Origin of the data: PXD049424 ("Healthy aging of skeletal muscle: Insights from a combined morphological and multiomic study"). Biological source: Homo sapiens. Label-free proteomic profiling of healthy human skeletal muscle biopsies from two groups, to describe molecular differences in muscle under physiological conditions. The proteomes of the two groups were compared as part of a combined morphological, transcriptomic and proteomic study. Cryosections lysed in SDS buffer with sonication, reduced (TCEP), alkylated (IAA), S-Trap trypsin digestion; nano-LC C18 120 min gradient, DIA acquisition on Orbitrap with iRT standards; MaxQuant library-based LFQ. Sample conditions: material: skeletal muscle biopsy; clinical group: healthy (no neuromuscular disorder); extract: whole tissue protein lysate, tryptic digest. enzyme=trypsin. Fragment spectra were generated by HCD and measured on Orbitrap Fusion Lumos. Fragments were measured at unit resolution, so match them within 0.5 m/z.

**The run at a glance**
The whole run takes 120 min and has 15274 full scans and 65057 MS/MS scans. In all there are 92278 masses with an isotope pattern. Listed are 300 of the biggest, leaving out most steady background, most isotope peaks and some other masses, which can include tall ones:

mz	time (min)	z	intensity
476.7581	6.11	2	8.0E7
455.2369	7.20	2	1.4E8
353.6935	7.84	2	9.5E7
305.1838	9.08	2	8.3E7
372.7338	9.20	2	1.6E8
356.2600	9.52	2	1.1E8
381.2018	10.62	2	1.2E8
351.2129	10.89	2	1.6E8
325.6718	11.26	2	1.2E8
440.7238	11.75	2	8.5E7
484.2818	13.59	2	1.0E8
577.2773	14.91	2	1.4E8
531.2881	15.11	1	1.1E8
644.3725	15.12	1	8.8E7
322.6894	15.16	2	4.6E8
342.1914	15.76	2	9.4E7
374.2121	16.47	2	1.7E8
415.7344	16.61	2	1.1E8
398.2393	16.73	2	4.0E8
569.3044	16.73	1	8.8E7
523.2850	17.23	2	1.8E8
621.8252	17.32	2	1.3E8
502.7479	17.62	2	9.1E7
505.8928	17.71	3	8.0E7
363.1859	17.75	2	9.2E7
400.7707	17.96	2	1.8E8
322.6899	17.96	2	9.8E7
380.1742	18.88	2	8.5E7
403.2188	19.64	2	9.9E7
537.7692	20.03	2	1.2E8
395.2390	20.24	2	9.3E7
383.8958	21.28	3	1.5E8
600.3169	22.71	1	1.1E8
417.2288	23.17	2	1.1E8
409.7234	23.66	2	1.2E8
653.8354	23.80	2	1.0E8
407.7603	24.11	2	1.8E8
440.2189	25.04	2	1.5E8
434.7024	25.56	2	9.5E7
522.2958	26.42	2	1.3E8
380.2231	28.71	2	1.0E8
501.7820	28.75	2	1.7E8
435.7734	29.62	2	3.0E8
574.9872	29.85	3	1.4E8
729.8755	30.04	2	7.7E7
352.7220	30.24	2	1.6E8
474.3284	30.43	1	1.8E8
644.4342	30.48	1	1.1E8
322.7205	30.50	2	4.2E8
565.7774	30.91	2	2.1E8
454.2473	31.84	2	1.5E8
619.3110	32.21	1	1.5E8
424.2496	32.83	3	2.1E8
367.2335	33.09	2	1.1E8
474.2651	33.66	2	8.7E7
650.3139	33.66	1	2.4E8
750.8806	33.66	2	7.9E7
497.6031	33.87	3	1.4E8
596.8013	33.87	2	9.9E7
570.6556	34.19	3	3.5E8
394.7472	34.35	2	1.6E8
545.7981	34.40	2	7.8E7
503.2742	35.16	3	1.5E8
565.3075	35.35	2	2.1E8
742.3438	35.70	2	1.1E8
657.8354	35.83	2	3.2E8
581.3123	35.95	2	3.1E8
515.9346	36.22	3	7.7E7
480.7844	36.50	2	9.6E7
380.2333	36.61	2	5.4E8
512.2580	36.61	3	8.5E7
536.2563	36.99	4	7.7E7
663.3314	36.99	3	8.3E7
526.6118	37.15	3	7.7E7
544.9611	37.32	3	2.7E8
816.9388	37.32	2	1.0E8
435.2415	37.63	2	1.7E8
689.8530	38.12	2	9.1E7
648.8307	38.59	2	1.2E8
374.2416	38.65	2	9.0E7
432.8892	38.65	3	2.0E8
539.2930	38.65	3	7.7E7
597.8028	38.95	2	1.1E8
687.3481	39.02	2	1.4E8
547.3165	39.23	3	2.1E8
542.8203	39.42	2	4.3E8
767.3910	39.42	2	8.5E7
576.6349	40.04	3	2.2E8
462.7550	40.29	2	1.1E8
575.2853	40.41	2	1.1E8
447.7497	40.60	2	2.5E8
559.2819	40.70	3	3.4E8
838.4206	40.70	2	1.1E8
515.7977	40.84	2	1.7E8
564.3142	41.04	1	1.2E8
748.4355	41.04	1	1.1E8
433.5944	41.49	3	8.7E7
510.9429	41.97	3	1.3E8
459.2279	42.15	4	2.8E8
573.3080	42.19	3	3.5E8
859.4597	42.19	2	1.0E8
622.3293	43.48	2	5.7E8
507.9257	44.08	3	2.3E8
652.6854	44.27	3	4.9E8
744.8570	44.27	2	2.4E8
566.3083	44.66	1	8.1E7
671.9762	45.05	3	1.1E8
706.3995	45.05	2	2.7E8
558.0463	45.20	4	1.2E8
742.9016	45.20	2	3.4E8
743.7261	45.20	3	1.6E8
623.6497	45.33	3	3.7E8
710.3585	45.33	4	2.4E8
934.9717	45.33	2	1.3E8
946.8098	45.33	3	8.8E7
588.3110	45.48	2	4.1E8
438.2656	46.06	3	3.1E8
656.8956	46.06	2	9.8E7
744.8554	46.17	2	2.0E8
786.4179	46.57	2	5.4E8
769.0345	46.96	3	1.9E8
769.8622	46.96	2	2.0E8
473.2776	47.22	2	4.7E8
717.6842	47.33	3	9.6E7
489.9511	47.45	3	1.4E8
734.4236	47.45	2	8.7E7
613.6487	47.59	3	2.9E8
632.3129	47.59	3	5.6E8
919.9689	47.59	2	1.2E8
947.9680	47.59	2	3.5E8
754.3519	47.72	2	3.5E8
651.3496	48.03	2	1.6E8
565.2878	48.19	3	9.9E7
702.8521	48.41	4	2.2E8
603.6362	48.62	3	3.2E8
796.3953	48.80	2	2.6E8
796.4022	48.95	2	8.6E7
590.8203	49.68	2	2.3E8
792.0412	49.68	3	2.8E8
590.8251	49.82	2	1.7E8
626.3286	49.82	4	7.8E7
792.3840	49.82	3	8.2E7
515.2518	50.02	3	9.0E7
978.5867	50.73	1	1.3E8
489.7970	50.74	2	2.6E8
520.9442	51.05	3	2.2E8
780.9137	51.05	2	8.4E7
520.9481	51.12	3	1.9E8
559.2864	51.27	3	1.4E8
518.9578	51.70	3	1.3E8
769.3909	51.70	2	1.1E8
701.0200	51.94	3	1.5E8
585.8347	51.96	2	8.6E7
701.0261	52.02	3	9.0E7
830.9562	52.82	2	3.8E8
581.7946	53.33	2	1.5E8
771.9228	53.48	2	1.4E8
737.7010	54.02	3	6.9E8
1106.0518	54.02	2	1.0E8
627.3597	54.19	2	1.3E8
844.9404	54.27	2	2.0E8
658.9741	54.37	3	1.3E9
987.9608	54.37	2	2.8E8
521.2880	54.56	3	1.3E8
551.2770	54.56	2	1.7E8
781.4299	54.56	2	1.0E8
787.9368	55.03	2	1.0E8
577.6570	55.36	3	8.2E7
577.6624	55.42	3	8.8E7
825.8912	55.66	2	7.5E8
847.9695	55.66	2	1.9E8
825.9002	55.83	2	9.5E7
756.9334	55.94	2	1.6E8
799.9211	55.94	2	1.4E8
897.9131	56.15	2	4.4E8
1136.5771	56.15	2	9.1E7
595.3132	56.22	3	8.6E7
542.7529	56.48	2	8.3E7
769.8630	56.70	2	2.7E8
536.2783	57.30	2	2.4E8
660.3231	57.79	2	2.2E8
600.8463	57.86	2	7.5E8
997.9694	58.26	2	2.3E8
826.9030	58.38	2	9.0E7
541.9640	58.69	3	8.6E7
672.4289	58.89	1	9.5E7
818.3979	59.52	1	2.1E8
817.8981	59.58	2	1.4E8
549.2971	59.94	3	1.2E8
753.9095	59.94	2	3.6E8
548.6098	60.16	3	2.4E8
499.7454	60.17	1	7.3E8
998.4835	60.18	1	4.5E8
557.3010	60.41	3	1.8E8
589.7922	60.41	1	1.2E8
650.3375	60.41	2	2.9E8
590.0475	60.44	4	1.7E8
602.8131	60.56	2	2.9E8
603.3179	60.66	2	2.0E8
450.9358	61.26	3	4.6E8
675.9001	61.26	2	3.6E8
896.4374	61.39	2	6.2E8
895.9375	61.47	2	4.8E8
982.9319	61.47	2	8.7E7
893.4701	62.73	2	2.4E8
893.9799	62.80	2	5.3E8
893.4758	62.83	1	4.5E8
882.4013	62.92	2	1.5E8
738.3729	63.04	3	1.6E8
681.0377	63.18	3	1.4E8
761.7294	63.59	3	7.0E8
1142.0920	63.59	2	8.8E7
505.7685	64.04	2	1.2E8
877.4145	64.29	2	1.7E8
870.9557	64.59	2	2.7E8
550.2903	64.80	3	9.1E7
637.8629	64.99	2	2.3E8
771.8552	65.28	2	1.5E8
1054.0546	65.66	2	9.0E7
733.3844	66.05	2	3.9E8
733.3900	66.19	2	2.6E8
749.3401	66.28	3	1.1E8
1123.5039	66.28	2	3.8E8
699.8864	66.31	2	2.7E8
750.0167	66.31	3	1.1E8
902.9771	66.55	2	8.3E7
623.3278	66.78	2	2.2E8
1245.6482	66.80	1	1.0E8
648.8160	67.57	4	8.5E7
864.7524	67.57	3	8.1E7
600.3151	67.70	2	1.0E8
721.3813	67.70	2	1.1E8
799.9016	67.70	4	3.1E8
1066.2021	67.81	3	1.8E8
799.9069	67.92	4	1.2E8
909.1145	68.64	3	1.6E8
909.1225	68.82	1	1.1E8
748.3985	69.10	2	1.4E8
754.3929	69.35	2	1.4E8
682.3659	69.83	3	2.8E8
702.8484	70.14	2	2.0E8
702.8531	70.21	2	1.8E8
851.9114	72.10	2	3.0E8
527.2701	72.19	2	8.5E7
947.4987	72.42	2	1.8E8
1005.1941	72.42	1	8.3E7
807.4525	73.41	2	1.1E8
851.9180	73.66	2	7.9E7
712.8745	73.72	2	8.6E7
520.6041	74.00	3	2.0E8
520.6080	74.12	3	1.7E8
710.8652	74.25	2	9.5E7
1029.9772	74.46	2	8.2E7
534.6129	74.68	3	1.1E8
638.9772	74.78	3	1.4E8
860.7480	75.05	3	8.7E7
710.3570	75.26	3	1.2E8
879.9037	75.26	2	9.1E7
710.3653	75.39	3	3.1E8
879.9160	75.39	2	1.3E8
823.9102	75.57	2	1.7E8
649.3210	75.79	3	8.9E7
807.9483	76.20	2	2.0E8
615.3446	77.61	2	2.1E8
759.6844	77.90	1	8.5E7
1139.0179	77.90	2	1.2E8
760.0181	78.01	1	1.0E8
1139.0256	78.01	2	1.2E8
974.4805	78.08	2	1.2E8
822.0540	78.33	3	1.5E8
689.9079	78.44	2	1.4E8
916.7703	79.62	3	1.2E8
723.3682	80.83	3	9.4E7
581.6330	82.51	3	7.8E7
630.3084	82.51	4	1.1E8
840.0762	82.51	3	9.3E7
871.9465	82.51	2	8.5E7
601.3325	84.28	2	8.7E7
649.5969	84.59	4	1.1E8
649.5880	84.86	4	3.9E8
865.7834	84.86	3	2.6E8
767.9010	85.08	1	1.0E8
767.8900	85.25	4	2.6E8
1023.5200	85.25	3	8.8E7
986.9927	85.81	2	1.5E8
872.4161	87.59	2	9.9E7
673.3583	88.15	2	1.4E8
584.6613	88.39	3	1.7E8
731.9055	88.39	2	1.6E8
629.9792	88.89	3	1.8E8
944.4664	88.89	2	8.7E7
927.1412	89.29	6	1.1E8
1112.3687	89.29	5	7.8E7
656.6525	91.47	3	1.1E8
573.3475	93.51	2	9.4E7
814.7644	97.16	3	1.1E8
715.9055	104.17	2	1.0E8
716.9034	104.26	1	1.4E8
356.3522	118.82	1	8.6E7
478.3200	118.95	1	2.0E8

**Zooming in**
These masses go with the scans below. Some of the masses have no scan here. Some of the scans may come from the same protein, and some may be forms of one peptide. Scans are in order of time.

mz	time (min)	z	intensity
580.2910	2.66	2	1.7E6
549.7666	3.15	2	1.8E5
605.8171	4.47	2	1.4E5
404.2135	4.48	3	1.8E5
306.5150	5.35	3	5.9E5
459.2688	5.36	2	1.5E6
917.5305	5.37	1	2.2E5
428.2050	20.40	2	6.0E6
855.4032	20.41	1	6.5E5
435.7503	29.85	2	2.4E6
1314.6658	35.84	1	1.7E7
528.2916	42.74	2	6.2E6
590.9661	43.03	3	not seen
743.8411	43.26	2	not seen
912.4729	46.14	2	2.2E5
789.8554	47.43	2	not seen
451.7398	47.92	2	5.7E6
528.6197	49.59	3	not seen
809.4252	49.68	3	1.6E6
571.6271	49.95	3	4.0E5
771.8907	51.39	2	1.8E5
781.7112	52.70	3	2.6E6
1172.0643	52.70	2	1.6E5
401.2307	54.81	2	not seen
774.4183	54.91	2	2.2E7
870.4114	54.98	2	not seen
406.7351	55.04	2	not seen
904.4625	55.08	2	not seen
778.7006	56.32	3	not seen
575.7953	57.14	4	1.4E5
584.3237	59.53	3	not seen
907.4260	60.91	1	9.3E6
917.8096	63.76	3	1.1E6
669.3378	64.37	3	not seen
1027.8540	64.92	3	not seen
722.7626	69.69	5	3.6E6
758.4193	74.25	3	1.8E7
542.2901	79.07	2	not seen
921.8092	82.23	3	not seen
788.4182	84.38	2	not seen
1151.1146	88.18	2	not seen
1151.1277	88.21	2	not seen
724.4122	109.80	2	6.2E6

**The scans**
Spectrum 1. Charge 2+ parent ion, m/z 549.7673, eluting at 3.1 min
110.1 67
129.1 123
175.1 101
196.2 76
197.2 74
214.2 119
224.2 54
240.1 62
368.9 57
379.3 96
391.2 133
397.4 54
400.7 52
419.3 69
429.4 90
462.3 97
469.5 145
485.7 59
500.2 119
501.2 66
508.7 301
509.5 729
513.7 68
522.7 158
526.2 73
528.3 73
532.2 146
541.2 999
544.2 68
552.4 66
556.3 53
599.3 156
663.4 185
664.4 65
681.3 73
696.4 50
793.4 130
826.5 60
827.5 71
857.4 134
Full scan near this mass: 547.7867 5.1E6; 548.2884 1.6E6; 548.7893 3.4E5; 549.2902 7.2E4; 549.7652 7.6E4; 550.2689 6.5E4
Proposed sequence: QLGHHM[Oxidation]GFR (99%)
From: Nebulin (NEB, P20929)
Peak identities:
541.2,precursor-H2O++
663.4,y5+
857.4,y7+
214.2,a2+
175.1,y1+
379.3,y3+
429.4,y7++
526.2,y4+
419.3,b4-NH3+
110.1,Imm-H
664.4,y5+ iso1
485.7,y8++
224.2,b2-H2O+
556.3,b5-NH3+
400.7,y6++

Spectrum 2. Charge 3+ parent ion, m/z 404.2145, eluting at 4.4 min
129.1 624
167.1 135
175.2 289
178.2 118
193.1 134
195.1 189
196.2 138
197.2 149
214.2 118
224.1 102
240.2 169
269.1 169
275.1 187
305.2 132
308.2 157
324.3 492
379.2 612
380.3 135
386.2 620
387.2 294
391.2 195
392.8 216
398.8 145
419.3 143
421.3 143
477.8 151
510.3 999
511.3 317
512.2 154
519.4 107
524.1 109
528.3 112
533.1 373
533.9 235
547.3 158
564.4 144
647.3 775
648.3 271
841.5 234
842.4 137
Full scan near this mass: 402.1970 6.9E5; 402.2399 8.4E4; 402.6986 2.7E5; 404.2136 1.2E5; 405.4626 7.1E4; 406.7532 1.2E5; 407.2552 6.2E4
Proposed sequence: KQLGHHMGFR (99%)
From: Nebulin (NEB, P20929)
Peak identities:
510.3,y4+
647.3,y5+
129.1,b2++
379.2,y3+
324.3,y5++
511.3,y4+ iso1
175.2,y1+
648.3,y5+ iso1
841.5,y7+
392.8,y6++
240.2,b2-NH3+
477.8,y8++
564.4,b5+
421.3,y7++
842.4,y7+ iso1
380.3,y3+ iso1
305.2,y2-NH3+
214.2,b4++

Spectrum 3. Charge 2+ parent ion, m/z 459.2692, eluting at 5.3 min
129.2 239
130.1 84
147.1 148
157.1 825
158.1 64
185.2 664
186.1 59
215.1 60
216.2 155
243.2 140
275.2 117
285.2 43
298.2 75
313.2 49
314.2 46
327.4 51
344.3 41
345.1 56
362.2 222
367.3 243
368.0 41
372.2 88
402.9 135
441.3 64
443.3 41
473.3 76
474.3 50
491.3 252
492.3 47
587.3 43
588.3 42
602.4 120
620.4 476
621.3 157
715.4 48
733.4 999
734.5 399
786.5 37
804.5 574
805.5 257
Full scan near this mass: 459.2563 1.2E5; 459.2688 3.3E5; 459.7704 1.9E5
Proposed sequence: LALEESKK (99%)
From: Nebulin (NEB, P20929)
Peak identities:
733.4,y6+
157.1,a2+
185.2,b2+
804.5,y7+
620.4,y5+
734.5,y6+ iso1
805.5,y7+ iso1
491.3,y4+
367.3,y6++
129.2,y1-H2O+
362.2,y3+
621.3,y5+ iso1
147.1,y1+
402.9,y7++
602.4,y5-H2O+
275.2,y2+
473.3,y4-H2O+
298.2,b3+
345.1,y3-NH3+
715.4,y6-H2O+
492.3,y4+ iso1
344.3,y3-H2O+
786.5,y7-H2O+

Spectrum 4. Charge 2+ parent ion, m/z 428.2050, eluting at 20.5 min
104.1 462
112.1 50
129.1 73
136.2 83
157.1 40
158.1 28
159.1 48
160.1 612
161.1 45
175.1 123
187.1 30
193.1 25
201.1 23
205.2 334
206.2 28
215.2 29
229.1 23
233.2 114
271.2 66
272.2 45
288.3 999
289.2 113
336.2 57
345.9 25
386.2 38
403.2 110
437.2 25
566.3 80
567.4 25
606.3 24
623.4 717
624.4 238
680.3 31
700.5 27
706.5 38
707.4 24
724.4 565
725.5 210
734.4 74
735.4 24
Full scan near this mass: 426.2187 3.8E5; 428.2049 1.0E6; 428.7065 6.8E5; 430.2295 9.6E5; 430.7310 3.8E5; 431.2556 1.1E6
Proposed sequence: MTGYDLR (99%)
From: Nebulin (NEB, P20929)
Peak identities:
288.3,y2+
623.4,y5+
724.4,y6+
205.2,a2+
624.4,y5+ iso1
725.5,y6+ iso1
175.1,y1+
233.2,b2+
403.2,y3+
136.2,Imm-Y
566.3,y4+
271.2,y2-NH3+
157.1,y1-H2O+
706.5,y6-H2O+
386.2,y3-NH3+
215.2,b2-H2O+
567.4,y4+ iso1
606.3,y5-NH3+

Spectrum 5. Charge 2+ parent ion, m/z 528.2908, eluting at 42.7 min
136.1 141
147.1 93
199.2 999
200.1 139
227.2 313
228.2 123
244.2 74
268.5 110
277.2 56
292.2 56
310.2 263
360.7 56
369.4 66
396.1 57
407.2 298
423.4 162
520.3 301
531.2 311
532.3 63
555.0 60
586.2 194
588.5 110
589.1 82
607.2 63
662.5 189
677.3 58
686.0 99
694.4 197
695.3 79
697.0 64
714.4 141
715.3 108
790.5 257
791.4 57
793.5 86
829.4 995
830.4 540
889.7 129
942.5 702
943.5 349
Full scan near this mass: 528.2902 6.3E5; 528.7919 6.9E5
Proposed sequence: ILDQYLYK (99%)
From: Nebulin (NEB, P20929)
Peak identities:
199.2,a2+
829.4,y6+
942.5,y7+
830.4,y6+ iso1
943.5,y7+ iso1
227.2,b2+
310.2,y2+
586.2,y4+
423.4,y3+
136.1,Imm-Y
714.4,y5+
147.1,y1+
292.2,y2-H2O+

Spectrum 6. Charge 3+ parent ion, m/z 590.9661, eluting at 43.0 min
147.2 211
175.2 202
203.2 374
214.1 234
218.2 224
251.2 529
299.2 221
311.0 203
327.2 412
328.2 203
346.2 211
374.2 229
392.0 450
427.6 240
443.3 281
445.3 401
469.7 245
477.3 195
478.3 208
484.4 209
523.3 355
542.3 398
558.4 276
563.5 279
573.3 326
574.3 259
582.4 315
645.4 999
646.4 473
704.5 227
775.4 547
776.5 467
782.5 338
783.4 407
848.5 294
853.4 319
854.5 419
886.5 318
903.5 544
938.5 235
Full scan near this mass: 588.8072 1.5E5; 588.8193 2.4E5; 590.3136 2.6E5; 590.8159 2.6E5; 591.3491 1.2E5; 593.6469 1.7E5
Proposed sequence: GIHNTPLDM[Oxidation]MSIVQAK (90%) / GIHNTPLDMM[Oxidation]SIVQAK (10%)
From: Nebulin (NEB, P20929)
Peak identities (first sequence):
645.4,y6+
646.4,y6+ iso1
776.5,y7+
445.3,y4+
523.3,b5+
848.5,b8+
558.4,y5+
704.5,b13-H2O++
218.2,y2+
147.2,y1+
346.2,y3+
311.0,b6++

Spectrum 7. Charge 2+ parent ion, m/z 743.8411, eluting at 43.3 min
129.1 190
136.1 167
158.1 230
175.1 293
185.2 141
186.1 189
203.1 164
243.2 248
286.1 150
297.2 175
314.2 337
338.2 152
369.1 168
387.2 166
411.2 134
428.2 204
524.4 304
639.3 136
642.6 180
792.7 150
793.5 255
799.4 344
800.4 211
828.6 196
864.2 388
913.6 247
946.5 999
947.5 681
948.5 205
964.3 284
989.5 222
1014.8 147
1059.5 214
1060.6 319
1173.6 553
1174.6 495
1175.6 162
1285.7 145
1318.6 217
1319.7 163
Proposed sequence: NAQNIFC[Carbamidomethyl]DSVYR (99%)
From: Nebulin (NEB, P20929)
Peak identities:
946.5,y7+
947.5,y7+ iso1
1173.6,y9+
1174.6,y9+ iso1
799.4,y6+
314.2,b3+
524.4,y4+
175.1,y1+
158.1,a2+ or y1-NH3+
1059.5,y8+
800.4,y6+ iso1
428.2,b4+
186.1,b2+
642.6,y10-H2O++
297.2,b3-NH3+
136.1,Imm-Y
338.2,y2+
286.1,a3+
639.3,y5+
411.2,b4-NH3+

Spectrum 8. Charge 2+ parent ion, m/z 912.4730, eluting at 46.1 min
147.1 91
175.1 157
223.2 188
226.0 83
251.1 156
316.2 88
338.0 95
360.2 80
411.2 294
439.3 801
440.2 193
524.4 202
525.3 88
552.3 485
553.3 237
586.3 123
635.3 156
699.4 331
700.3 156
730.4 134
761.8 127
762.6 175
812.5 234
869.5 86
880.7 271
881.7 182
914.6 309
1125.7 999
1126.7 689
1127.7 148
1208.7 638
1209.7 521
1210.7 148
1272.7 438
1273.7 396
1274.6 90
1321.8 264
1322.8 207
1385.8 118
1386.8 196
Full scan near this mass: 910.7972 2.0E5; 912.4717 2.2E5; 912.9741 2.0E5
Proposed sequence: TSIHIM[Oxidation]PDTPEINLAR (90%)
From: Nebulin (NEB, P20929)
Peak identities:
1125.7,y10+
439.3,b4+
1126.7,y10+ iso1
552.3,b5+
1272.7,y11+
1273.7,y11+ iso1
699.4,b6+
411.2,a4+
553.3,b5+ iso1
812.5,y7+
524.4,a5+
440.2,b4+ iso1
175.1,y1+
700.3,b6+ iso1
761.8,y13++
586.3,y5+
1385.8,y12+

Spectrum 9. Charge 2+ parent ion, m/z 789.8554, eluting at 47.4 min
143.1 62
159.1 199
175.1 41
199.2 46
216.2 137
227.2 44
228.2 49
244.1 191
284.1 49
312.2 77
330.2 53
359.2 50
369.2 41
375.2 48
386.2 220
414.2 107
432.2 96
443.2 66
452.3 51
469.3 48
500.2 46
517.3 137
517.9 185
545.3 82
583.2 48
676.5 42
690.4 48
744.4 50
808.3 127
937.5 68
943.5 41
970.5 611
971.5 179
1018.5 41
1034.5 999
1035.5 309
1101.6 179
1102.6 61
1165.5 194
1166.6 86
Proposed sequence: GIGWMPEGSVEM[Oxidation]NR (90%)
From: Nebulin (NEB, P20929)
Peak identities:
1034.5,y9+
1035.5,y9+ iso1
386.2,a4+
159.1,Imm-W
1165.5,y10+
517.9,y9++
517.3,a5+
808.3,y7+
414.2,b4+
1166.6,y10+ iso1
545.3,b5+
937.5,y8+
143.1,a2+
228.2,b3+
469.3,y8++
583.2,y10++
676.5,y11++
175.1,y1+

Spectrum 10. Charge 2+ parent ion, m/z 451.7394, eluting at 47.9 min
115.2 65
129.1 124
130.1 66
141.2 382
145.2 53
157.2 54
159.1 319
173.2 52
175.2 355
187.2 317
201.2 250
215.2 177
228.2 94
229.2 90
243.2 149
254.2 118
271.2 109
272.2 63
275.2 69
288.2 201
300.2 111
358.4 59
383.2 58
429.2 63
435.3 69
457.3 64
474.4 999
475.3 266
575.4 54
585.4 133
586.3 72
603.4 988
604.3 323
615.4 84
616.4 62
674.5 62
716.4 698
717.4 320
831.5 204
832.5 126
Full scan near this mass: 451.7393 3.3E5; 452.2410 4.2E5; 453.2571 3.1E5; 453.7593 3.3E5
Proposed sequence: ADLEWLR (99%)
From: Nebulin (NEB, P20929)
Peak identities:
474.4,y3+
603.4,y4+
716.4,y5+
175.2,y1+
604.3,y4+ iso1
717.4,y5+ iso1
187.2,b2+
475.3,y3+ iso1
831.5,y6+
288.2,y2+
585.4,y4-H2O+
832.5,y6+ iso1
300.2,b3+
271.2,y2-NH3+
615.4,b5+
457.3,y3-NH3+
429.2,b4+
157.2,y1-H2O+

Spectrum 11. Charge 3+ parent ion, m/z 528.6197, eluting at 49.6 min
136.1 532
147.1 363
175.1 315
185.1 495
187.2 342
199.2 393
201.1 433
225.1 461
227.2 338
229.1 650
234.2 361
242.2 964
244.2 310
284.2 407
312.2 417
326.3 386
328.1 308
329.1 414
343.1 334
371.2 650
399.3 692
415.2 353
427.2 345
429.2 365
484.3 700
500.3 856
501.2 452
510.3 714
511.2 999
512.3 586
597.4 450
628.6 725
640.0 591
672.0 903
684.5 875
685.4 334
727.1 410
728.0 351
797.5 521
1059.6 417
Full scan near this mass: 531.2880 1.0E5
Proposed sequence: IQSPVDM[Oxidation]LSILHSK (99%)
From: Nebulin (NEB, P20929)
Peak identities:
242.2,b2+
672.0,y12++
684.5,y6+
628.6,y11++
484.3,y4+
399.3,y7++
371.2,y3+
797.5,y7+
597.4,y5+
1059.6,y9+
329.1,b3+
147.1,y1+
234.2,y2+
685.4,y6+ iso1

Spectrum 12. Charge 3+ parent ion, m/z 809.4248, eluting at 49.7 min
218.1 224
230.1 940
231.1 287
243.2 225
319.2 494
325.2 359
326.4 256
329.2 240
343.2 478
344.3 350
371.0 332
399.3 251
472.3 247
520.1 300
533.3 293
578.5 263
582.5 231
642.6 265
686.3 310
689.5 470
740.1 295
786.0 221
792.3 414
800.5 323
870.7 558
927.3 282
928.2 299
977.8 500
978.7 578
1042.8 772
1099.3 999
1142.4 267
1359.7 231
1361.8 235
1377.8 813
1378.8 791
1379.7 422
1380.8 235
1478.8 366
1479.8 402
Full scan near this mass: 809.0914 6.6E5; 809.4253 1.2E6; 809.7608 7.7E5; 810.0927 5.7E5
Proposed sequence: TKIETLNFTPVDDRVDYVTAK via the M+1 peak (70%)
From: Nebulin (NEB, P20929), if the peptide is right
Peak identities:
230.1,b2+
1377.8,y12+
1378.8,y12+ iso1
870.7,y15++
977.8,y17++
319.2,y3+
343.2,b3+
689.5,y12++
1479.8,y13+ iso1
1478.8,y13+
325.2,b3-H2O+
800.5,b7+
686.3,b6+
740.1,y13++
927.3,y16++
472.3,b4+
1359.7,b12+
582.5,y10-H2O++
218.1,y2+

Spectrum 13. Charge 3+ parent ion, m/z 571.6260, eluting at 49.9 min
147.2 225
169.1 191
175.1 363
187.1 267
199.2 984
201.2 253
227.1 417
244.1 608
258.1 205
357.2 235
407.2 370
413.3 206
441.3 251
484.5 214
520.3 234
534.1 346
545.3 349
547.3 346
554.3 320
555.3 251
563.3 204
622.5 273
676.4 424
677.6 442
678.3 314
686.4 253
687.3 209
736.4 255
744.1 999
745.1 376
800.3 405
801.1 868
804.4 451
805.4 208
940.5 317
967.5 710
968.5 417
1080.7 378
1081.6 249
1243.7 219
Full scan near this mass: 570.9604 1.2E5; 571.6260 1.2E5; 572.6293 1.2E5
Relative to scan 5, this peptide measures about 657.29 Da heavier. Recurring here: that scan's b2+. Moved by the same mass: that scan's y1+ to 804.4 (y6+ here), y2+ to 967.5 (y7+ here), y3+ to 1080.7 (y8+ here), y4+ to 1243.7 (y9+ here).
Proposed sequence: ILDQYLYKEGWER (99%)
From: Nebulin (NEB, P20929)
Peak identities:
744.1,y11++
199.2,a2+
967.5,y7+
804.4,y6+
676.4,y5+
227.1,b2+
968.5,y7+ iso1
800.3,y12++
1080.7,y8+
175.1,y1+
547.3,y4+
534.1,y12+++
622.5,y9++
686.4,y10++
1081.6,y8+ iso1
1243.7,y9+
484.5,y7++
805.4,y6+ iso1

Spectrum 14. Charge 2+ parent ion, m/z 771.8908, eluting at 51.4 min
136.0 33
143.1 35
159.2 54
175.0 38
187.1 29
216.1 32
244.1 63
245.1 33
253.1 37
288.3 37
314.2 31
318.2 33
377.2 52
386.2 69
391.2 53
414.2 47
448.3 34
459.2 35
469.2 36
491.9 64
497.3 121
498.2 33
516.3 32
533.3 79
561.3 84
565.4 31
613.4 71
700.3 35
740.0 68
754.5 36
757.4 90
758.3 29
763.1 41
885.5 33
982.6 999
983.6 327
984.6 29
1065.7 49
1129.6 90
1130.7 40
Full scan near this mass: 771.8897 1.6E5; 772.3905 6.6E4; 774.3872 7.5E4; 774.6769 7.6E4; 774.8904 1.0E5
Proposed sequence: GIGWM[Oxidation]PQGSPEVLR (99%)
From: Nebulin (NEB, P20929)
Peak identities:
982.6,y9+
983.6,y9+ iso1
1129.6,y10+
757.4,y7+
561.3,b5+
533.3,a5+
613.4,y5+
386.2,a4+
491.9,y9++
159.2,Imm-W
414.2,b4+
763.1,precursor-H2O++
1130.7,y10+ iso1
175.0,y1+
288.3,y2+
143.1,a2+
700.3,y6+
885.5,y8+
516.3,y4+
565.4,y10++
758.3,y7+ iso1

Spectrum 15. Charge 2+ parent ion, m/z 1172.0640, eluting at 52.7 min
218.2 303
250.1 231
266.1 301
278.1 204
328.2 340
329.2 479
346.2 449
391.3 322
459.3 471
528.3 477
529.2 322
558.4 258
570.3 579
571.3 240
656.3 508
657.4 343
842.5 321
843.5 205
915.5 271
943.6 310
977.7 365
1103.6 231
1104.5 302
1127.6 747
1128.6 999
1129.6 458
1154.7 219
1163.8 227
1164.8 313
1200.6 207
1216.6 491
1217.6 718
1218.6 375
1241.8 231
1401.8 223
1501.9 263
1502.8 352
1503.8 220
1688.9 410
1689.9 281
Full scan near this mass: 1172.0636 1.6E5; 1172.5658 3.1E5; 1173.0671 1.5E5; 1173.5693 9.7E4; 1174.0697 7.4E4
Proposed sequence: NYLHQWTC[Carbamidomethyl]LPDQNDVIQAK (99%)
From: Nebulin (NEB, P20929)
Peak identities:
1127.6,y10+
656.3,b5+
1216.6,b9+
329.2,y3-NH3+
528.3,b4+
459.3,y4+
346.2,y3+
328.2,y3-H2O+
391.3,b3+
842.5,b6+
218.2,y2+
915.5,y8+
1501.9,y13+
558.4,y5+
1103.6,b8+
250.1,a2+
1163.8,precursor-NH3++
843.5,b6+ iso1
278.1,b2+

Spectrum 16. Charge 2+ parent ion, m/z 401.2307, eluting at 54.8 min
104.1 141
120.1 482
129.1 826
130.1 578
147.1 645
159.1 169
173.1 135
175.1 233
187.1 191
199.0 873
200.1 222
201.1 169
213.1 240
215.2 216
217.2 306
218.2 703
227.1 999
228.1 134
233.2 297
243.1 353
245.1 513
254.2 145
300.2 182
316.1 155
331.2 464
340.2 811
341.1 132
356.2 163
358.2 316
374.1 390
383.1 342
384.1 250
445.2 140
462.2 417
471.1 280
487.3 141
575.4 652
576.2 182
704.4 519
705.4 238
Proposed sequence: PEIMLAK (99%)
From: Nebulin (NEB, P20929)
Peak identities:
227.1,b2+
199.0,a2+
129.1,y1-H2O+
340.2,b3+
218.2,y2+
575.4,y5+
147.1,y1+
704.4,y6+
331.2,y3+
462.2,y4+
471.1,b4+
705.4,y6+ iso1
576.2,y5+ iso1
104.1,Imm-M
445.2,y4-NH3+

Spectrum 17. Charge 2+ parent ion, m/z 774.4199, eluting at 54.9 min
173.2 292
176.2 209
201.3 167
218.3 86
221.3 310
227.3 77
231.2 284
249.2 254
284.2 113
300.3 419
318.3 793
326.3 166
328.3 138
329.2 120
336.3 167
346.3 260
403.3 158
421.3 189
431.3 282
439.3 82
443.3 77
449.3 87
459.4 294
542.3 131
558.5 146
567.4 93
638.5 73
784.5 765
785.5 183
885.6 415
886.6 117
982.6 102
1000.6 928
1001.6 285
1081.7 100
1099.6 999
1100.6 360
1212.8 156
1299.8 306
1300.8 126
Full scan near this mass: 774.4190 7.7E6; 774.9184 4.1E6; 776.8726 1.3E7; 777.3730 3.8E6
Proposed sequence: FTSIVDTPEVIQAK (99%)
From: Nebulin (NEB, P20929)
Peak identities:
1099.6,y10+
1000.6,y9+
318.3,b3-H2O+
784.5,y7+
885.6,y8+
1100.6,y10+ iso1
221.3,a2+
1299.8,y12+
459.4,y4+
1001.6,y9+ iso1
231.2,b2-H2O+
431.3,b4-H2O+
346.3,y3+
249.2,b2+
421.3,a4+
785.5,y7+ iso1
201.3,y2-NH3+
336.3,b3+
1212.8,y11+
558.5,y5+
328.3,y3-H2O+
1300.8,y12+ iso1
886.6,y8+ iso1
982.6,y9-H2O+
1081.7,y10-H2O+
449.3,b4+
218.3,y2+
443.3,y8++

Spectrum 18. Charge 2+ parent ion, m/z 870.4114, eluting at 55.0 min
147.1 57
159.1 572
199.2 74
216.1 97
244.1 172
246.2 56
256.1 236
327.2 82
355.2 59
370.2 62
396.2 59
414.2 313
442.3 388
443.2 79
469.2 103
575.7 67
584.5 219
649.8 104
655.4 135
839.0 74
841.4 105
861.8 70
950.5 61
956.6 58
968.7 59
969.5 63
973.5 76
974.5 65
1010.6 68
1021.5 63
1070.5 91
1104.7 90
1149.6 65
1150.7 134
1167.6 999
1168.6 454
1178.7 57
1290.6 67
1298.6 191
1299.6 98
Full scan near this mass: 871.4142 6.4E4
Proposed sequence: [Formyl]-GIGWMPNDSVSVNHAK (90%)
From: Nebulin (NEB, P20929)
Peak identities:
1167.6,y11+
159.1,Imm-W
1168.6,y11+ iso1
442.3,b4+
414.2,a4+
256.1,b3+
584.5,y11++
1298.6,y12+
655.4,y6+
1150.7,y11-NH3+
841.4,y8+
649.8,y12++
469.2,y4+
1299.6,y12+ iso1
1070.5,y10+
443.2,b4+ iso1
199.2,b2+
1149.6,y11-H2O+
969.5,b9-NH3+
355.2,y3+
956.6,y9+
147.1,y1+

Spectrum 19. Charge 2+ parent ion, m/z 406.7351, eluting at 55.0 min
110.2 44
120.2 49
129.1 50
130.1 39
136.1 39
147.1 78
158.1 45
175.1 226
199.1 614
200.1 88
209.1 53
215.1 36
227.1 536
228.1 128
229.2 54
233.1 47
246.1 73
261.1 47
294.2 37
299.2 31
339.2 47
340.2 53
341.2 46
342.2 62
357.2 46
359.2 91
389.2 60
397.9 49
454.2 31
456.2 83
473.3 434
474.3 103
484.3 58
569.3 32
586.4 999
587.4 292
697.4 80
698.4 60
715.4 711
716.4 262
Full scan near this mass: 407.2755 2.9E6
Proposed sequence: PEINLAR (99%)
From: Nebulin (NEB, P20929)
Peak identities:
586.4,y5+
715.4,y6+
199.1,a2+
227.1,b2+
473.3,y4+
587.4,y5+ iso1
716.4,y6+ iso1
175.1,y1+
474.3,y4+ iso1
359.2,y3+
456.2,y4-NH3+
697.4,y6-H2O+
246.1,y2+
342.2,y3-NH3+
340.2,b3+
209.1,b2-H2O+
397.9,precursor-H2O++
158.1,y1-NH3+
569.3,y5-NH3+
454.2,b4+

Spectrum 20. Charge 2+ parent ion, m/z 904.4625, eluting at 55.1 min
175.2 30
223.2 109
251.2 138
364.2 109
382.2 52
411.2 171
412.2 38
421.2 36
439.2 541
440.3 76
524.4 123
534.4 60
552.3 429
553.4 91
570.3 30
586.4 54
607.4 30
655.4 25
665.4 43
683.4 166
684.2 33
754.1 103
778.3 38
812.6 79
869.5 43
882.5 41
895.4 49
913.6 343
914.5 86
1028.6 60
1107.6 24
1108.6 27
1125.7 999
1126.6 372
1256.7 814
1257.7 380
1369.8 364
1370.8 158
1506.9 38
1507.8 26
Relative to scan 8, the neutral mass is about 16.02 Da lighter. The peaks in common include that scan's b4+, b5+, y1+, y5+, y7+ and y10+. Moved by the same mass, divided by the ion's charge: that scan's b6+ to 683.4, y11+ to 1256.7, y12+ to 1369.8, y13++ to 754.1.
Proposed sequence: TSIHIMPDTPEINLAR (90%)
From: Nebulin (NEB, P20929)
Peak identities:
1125.7,y10+
1256.7,y11+
439.2,b4+
552.3,b5+
1257.7,y11+ iso1
1126.6,y10+ iso1
1369.8,y12+
913.6,y8+
411.2,a4+
683.4,b6+
1370.8,y12+ iso1
524.4,a5+
754.1,y13++
553.4,b5+ iso1
914.5,y8+ iso1
812.6,y7+
440.3,b4+ iso1
534.4,b5-H2O+
1028.6,y9+
586.4,y5+
665.4,b6-H2O+
1506.9,y13+
421.2,b4-H2O+
684.2,b6+ iso1
175.2,y1+
1108.6,y10-NH3+
1507.8,y13+ iso1
655.4,a6+
1107.6,y10-H2O+

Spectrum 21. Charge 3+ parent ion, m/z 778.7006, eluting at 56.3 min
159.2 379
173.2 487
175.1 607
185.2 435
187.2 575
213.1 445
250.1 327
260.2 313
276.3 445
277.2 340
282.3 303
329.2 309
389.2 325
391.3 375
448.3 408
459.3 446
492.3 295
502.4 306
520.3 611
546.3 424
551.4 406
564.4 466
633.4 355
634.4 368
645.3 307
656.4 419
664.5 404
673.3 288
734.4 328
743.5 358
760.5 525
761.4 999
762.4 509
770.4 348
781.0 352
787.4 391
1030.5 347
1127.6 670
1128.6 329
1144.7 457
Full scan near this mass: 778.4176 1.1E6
Proposed sequence: NYLHQWTC[Trioxidation]LPDQNDVIQAK (35%)
From: Nebulin (NEB, P20929), if the peptide is right
Peak identities:
1127.6,y10+
564.4,y10++
459.3,y4+
656.4,b5+
787.4,y7+
159.2,Imm-W
391.3,b3+
1030.5,y9+
1128.6,y10+ iso1
250.1,a2+
673.3,y6+

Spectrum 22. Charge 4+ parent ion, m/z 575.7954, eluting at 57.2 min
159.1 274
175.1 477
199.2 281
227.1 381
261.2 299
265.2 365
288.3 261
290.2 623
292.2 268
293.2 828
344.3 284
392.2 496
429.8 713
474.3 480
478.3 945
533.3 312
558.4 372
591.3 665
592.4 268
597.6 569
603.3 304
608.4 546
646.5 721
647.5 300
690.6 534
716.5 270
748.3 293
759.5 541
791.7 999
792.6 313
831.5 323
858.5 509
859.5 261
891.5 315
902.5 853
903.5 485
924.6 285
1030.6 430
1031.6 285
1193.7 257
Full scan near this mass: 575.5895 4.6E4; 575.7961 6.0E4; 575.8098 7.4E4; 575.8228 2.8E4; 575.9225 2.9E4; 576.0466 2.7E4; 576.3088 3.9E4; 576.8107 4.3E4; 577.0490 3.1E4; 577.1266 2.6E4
Relative to scan 10, the neutral mass is about 1397.69 Da heavier. Shared peaks include that scan's y1+, y2+, y3+, y4+, y5+ and y6+.
Proposed sequence: KAYDLQSDSVYKADLEWLR (99%)
From: Nebulin (NEB, P20929)
Peak identities:
791.7,y13++
478.3,b4+
902.5,y7+
591.3,b5+
597.6,y9++
608.4,y15+++
690.6,y11++
903.5,y7+ iso1
474.3,y3+
175.1,y1+
1030.6,y8+
831.5,y6+
603.3,y4+
748.3,y12++
1031.6,y8+ iso1
159.1,Imm-W
716.5,y5+
592.4,b5+ iso1
288.3,y2+
1193.7,y9+

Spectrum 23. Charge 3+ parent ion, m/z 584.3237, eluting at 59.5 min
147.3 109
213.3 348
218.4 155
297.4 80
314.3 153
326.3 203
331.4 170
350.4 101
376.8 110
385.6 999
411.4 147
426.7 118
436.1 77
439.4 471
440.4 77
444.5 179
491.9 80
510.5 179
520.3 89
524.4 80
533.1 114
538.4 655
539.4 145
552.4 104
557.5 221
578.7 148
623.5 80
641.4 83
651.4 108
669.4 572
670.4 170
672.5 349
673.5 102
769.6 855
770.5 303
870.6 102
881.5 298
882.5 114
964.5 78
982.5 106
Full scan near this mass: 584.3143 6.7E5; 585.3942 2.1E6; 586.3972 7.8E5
Proposed sequence: TSIHVMPDTPDILLAK (90%)
From: Nebulin (NEB, P20929)
Peak identities:
385.6,y7++
769.6,y7+
538.4,b5+
669.4,b6+
439.4,b4+
672.5,y6+
770.5,y7+ iso1
881.5,b8+
557.5,y5+
444.5,y4+
510.5,a5+
331.4,y3+
670.4,b6+ iso1
218.4,y2+
314.3,y3-NH3+
578.7,precursor-H2O+++
411.4,a4+
539.4,b5+ iso1
533.1,y10-H2O++
882.5,b8+ iso1
147.3,y1+
651.4,b6-H2O+
982.5,b9+
673.5,y6+ iso1
870.6,y8+
520.3,b5-H2O+
641.4,a6+
491.9,b9++
964.5,b9-H2O+
436.1,y8++
440.4,b4+ iso1

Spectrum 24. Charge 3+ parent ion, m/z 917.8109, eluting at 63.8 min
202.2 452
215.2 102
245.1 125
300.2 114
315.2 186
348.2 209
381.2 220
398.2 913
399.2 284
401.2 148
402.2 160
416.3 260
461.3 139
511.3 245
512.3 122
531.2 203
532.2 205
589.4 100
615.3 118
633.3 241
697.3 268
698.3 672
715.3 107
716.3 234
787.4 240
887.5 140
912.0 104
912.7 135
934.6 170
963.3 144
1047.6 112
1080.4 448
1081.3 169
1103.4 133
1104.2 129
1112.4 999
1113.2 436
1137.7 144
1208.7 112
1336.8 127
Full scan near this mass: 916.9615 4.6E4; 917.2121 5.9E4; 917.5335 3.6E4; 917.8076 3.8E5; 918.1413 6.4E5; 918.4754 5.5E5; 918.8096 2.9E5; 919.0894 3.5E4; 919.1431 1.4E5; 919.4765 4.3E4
Proposed sequence: SNITIPSDTPEM[Oxidation]LQAHINALQISNK (90%)
From: Nebulin (NEB, P20929)
Peak identities:
1112.4,y20++
398.2,b4-H2O+
202.2,b2+
416.3,b4+
511.3,b5-H2O+
348.2,y3+
315.2,b3+
1137.7,y10+
887.5,y8+
461.3,y4+
1336.8,y12+
1208.7,y11+
589.4,y5+

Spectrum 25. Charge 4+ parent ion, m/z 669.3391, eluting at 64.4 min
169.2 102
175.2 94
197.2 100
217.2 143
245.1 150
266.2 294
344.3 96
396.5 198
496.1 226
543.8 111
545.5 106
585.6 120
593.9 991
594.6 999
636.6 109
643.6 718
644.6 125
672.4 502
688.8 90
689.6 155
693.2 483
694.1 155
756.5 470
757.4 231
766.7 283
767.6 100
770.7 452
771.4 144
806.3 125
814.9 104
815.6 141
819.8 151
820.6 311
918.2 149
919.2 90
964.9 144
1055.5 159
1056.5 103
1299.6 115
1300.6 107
Proposed sequence: HQVIHTVEKPYKC[Carbamidomethyl]NSC[Carbamidomethyl]GKVFSR (35%)
Peak identities:
693.2,y6+
756.5,b19+++
266.2,b2+
694.1,y6+ iso1
245.1,y2-NH3+
815.6,b7+
585.6,b10++
636.6,y5+
175.2,y1+

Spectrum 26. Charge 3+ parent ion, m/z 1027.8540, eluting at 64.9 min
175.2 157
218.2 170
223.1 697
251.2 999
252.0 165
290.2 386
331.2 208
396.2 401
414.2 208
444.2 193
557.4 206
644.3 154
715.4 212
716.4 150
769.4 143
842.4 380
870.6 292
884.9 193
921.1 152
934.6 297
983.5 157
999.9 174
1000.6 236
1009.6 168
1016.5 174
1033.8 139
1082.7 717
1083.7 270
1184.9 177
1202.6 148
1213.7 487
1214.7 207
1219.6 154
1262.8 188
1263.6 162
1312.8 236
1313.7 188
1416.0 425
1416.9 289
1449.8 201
Proposed sequence: HLYTEAWDADKTSIHVMPDTPDILLAK via the M+1 peak (99%)
From: Nebulin (NEB, P20929)
Peak identities:
251.2,b2+
1082.7,y10+
223.1,a2+
1213.7,y11+
1416.0,y25++
396.2,b3-H2O+
842.4,b22+++
934.6,b16++
870.6,y8+
1083.7,y10+ iso1
1312.8,y12+
715.4,b6+
414.2,b3+
331.2,y3+
1214.7,y11+ iso1
557.4,y5+
1449.8,y13+
884.9,b15++
444.2,y4+
1262.8,b22++
1313.7,y12+ iso1
999.9,b17++
1016.5,b8+
218.2,y2+
644.3,b5+
1219.6,y22++
1202.6,b10+
769.4,y7+

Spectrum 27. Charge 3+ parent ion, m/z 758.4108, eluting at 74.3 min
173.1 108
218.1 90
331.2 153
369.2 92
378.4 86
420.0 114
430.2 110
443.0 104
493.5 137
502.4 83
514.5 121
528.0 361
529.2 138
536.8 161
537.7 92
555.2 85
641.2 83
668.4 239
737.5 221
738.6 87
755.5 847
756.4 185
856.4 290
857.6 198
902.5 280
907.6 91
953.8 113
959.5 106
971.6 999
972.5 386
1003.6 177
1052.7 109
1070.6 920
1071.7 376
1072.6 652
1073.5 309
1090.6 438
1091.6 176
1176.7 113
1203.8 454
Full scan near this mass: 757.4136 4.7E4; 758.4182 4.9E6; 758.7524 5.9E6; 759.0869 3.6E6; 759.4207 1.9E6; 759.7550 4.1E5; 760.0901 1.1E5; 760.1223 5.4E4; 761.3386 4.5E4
Proposed sequence: TRPEALSFTSIVDTPEVVLAK (90%)
From: Nebulin (NEB, P20929)
Peak identities:
971.6,y9+
1070.6,y10+
755.5,y7+ or b7+
1072.6,b10-H2O+
1203.8,b11+
1090.6,b10+
972.5,y9+ iso1
1071.7,y10+ iso1
1073.5,b10-H2O+ iso1
856.4,y8+
902.5,b8+
668.4,b6+
737.5,y7-H2O+ or b7-H2O+
857.6,y8+ iso1
1003.6,b9+
1091.6,b10+ iso1
536.8,b10-H2O++
331.2,y3+
430.2,y4+
218.1,y2+
378.4,b7++ or y7++
555.2,b5+
502.4,b9++

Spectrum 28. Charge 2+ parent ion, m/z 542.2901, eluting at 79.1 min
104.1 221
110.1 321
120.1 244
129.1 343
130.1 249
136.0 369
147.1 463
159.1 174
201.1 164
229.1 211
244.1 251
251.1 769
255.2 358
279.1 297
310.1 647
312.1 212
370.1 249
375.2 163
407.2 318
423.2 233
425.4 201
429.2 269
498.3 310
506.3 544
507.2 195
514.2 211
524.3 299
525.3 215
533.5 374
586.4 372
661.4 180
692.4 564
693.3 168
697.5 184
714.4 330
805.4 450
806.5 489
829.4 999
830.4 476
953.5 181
Relative to scan 5, this peptide measures about 28.00 Da heavier. Shared peaks include scan 5's y1+, y2+, y3+, y4+, y5+ and y6+. Shifted by that mass: that scan's b2+ to 255.2.
Proposed sequence: [Formyl]-ILDQYLYK (85%)
From: Nebulin (NEB, P20929)
Peak identities:
829.4,y6+
310.1,y2+
830.4,y6+ iso1
147.1,y1+
533.5,precursor-H2O++
586.4,y4+
136.0,Imm-Y
255.2,b2+
129.1,y1-H2O+
714.4,y5+
498.3,b4+
370.1,b3+
423.2,y3+
661.4,b5+

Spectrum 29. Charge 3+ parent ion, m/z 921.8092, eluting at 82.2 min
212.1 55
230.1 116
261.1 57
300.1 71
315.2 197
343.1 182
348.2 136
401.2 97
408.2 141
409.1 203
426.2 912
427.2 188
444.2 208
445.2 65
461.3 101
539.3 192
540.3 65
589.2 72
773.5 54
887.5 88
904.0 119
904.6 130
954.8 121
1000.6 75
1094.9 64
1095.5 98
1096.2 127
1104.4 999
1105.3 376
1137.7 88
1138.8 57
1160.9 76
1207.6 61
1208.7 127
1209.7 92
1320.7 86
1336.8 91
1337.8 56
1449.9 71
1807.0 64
Relative to scan 24, the neutral mass is about 11.99 Da heavier. Shared peaks include scan 24's y3+, y4+, y5+, y8+, y10+, y11+ and y12+.
Proposed sequence: [Formyl]-SNITIPSDTPEMLQAHINALQISNK (85%)
From: Nebulin (NEB, P20929)
Peak identities:
1104.4,y20++
426.2,b4-H2O+
315.2,a3+
539.3,b5-H2O+
343.1,b3+
348.2,y3+
1208.7,y11+
954.8,y17++
904.0,y16++
230.1,b2+
461.3,y4+
1095.5,y20-NH3++ or y20-H2O++
1209.7,y11+ iso1
1336.8,y12+
887.5,y8+
1137.7,y10+
1160.9,y21++
1000.6,y9+
589.2,y5+
1449.9,y13+
1807.0,y16+
261.1,y2+
1138.8,y10+ iso1
1337.8,y12+ iso1
212.1,b2-H2O+
773.5,y7+

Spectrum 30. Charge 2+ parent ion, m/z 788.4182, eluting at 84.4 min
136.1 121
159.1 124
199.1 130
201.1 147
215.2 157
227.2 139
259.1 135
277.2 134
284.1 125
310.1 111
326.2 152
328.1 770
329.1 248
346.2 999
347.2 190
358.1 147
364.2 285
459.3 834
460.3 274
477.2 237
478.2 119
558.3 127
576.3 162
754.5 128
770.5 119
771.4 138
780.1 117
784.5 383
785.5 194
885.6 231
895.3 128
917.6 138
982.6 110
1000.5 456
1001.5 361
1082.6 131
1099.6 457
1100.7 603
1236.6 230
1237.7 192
Compared with scan 17, this peptide measures about 28.00 Da heavier. The peaks in common include that scan's y3+, y4+, y5+, y7+, y8+, y9+ and y10+. Moved by the same mass: that scan's b2+ to 277.2, b3+ to 364.2, b4+ to 477.2.
Proposed sequence: [Formyl]-FTSIVDTPEVIQAK (85%)
From: Nebulin (NEB, P20929)
Peak identities:
346.2,y3+
459.3,y4+
328.1,y3-H2O+
1099.6,y10+
1000.5,y9+
784.5,y7+
1001.5,y9+ iso1
364.2,b3+
460.3,y4+ iso1
477.2,b4+
885.6,y8+
785.5,y7+ iso1
576.3,b5+
201.1,y2-NH3+
259.1,b2-H2O+
277.2,b2+
1082.6,y10-NH3+
558.3,y5+

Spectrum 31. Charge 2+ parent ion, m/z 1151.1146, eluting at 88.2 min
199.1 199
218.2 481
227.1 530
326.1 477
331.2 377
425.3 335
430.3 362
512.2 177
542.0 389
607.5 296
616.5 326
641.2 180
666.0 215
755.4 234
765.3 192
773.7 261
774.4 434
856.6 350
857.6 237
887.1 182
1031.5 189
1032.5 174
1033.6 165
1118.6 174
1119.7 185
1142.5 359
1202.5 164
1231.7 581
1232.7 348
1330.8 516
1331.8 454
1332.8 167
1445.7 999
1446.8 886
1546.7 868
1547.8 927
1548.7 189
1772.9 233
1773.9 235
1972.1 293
Proposed sequence: [Formyl]-TRPEALSFTSIVDTPEVVLAK (30%) / T[Formyl]RPEALSFTSIVDTPEVVLAK (15%) / TRPEALS[Formyl]FTSIVDTPEVVLAK (5%)
From: Nebulin (NEB, P20929), if the peptide is right
Peak identities (first sequence):
1445.7,b13+
1547.8,b14+ iso1
1446.8,b13+ iso1
1546.7,b14+
1231.7,b11+
1330.8,b12+
218.2,y2+
1331.8,b12+ iso1
774.4,b14++
331.2,y3+
430.3,y4+
1142.5,precursor-H2O++
856.6,y8+
1232.7,b11+ iso1
616.5,b11++
607.5,b11-H2O++
857.6,y8+ iso1
1773.9,b16+ iso1
755.4,y7+
1772.9,b16+
666.0,b12++
765.3,b7-H2O+
1031.5,b9+
512.2,b4+
1118.6,b10+

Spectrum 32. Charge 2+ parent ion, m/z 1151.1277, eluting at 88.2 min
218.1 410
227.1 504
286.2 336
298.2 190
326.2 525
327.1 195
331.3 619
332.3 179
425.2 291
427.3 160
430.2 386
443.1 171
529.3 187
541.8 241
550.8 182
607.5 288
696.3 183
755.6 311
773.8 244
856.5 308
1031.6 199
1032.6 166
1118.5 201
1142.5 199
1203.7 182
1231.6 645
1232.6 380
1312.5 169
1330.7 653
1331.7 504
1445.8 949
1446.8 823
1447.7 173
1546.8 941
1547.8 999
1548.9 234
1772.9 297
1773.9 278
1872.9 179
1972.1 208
Proposed sequence: [Formyl]-TRPEALSFTSIVDTPEVVLAK (35%) / T[Formyl]RPEALSFTSIVDTPEVVLAK (30%)
From: Nebulin (NEB, P20929), if the peptide is right
Peak identities (first sequence):
1547.8,b14+ iso1
1445.8,b13+
1546.8,b14+
1446.8,b13+ iso1
1330.7,b12+
1231.6,b11+
331.3,y3+
1331.7,b12+ iso1
218.1,y2+
430.2,y4+
1232.6,b11+ iso1
286.2,b2+
755.6,y7+
856.5,y8+
1772.9,b16+
607.5,b11-H2O++
1773.9,b16+ iso1
1118.5,b10+
1031.6,b9+
529.3,y5+
696.3,b6+
550.8,b10-H2O++
1203.7,a11+
1032.6,b9+ iso1

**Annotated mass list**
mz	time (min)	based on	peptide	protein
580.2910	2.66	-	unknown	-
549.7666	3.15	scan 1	QLGHHM[Oxidation]GFR	NEB
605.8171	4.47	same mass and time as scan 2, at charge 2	KQLGHHMGFR	NEB
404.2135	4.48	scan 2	KQLGHHMGFR	NEB
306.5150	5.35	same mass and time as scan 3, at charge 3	LALEESKK	NEB
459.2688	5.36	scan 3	LALEESKK	NEB
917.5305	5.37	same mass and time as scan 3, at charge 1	LALEESKK	NEB
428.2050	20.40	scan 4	MTGYDLR	NEB
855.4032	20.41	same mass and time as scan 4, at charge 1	MTGYDLR	NEB
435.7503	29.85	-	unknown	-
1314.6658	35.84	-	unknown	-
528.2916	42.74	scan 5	ILDQYLYK	NEB
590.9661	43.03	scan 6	GIHNTPLDM[Oxidation]MSIVQAK (site uncertain)	NEB
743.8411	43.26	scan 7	NAQNIFC[Carbamidomethyl]DSVYR	NEB
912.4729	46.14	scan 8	TSIHIM[Oxidation]PDTPEINLAR	NEB
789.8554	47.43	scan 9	GIGWMPEGSVEM[Oxidation]NR	NEB
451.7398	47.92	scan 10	ADLEWLR	NEB
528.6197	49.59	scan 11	IQSPVDM[Oxidation]LSILHSK	NEB
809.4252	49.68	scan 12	TKIETLNFTPVDDRVDYVTAK via the M+1 peak (uncertain)	NEB, if the peptide is right
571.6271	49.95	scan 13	ILDQYLYKEGWER	NEB
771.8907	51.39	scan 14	GIGWM[Oxidation]PQGSPEVLR	NEB
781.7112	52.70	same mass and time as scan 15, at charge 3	NYLHQWTC[Carbamidomethyl]LPDQNDVIQAK	NEB
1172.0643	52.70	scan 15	NYLHQWTC[Carbamidomethyl]LPDQNDVIQAK	NEB
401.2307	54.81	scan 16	PEIMLAK	NEB
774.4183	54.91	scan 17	FTSIVDTPEVIQAK	NEB
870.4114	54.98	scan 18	[Formyl]-GIGWMPNDSVSVNHAK	NEB
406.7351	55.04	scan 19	PEINLAR	NEB
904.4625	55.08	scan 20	TSIHIMPDTPEINLAR	NEB
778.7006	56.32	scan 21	NYLHQWTC[Trioxidation]LPDQNDVIQAK (only a guess)	NEB, if the peptide is right
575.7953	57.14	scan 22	KAYDLQSDSVYKADLEWLR	NEB
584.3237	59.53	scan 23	TSIHVMPDTPDILLAK	NEB
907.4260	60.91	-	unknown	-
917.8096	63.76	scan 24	SNITIPSDTPEM[Oxidation]LQAHINALQISNK	NEB
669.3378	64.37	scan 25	HQVIHTVEKPYKC[Carbamidomethyl]NSC[Carbamidomethyl]GKVFSR (only a guess)	-
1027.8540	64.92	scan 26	HLYTEAWDADKTSIHVMPDTPDILLAK via the M+1 peak	NEB
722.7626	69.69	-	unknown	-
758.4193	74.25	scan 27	TRPEALSFTSIVDTPEVVLAK	NEB
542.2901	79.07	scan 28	[Formyl]-ILDQYLYK	NEB
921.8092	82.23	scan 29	[Formyl]-SNITIPSDTPEMLQAHINALQISNK	NEB
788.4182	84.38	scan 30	[Formyl]-FTSIVDTPEVIQAK	NEB
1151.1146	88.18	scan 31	[Formyl]-TRPEALSFTSIVDTPEVVLAK (only a guess)	NEB, if the peptide is right
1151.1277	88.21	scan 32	[Formyl]-TRPEALSFTSIVDTPEVVLAK (only a guess)	NEB, if the peptide is right
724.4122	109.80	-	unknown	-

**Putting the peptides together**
- Scans 1, 2, 3, 4, 5, 6, 7, 8, 9, 10, 11, 13, 14, 15, 16, 17, 18, 19, 20, 22, 23, 24, 26, 27, 28, 29 and 30: 23 peptides of Nebulin (NEB, P20929). These scans cover residues 3713-3719, 3732-3739, 3936-3962, 4103-4135, 4150-4170, 4190-4214, 4258-4267, 4299-4314, 4327-4345, 4400-4413, 4468-4474, 5580-5593, 5596-5607, 5648-5663, 5758-5771, 5822-5837 and 5909-5921 of its 8525 residues. Scans 12, 21, 31 and 32 may belong here too.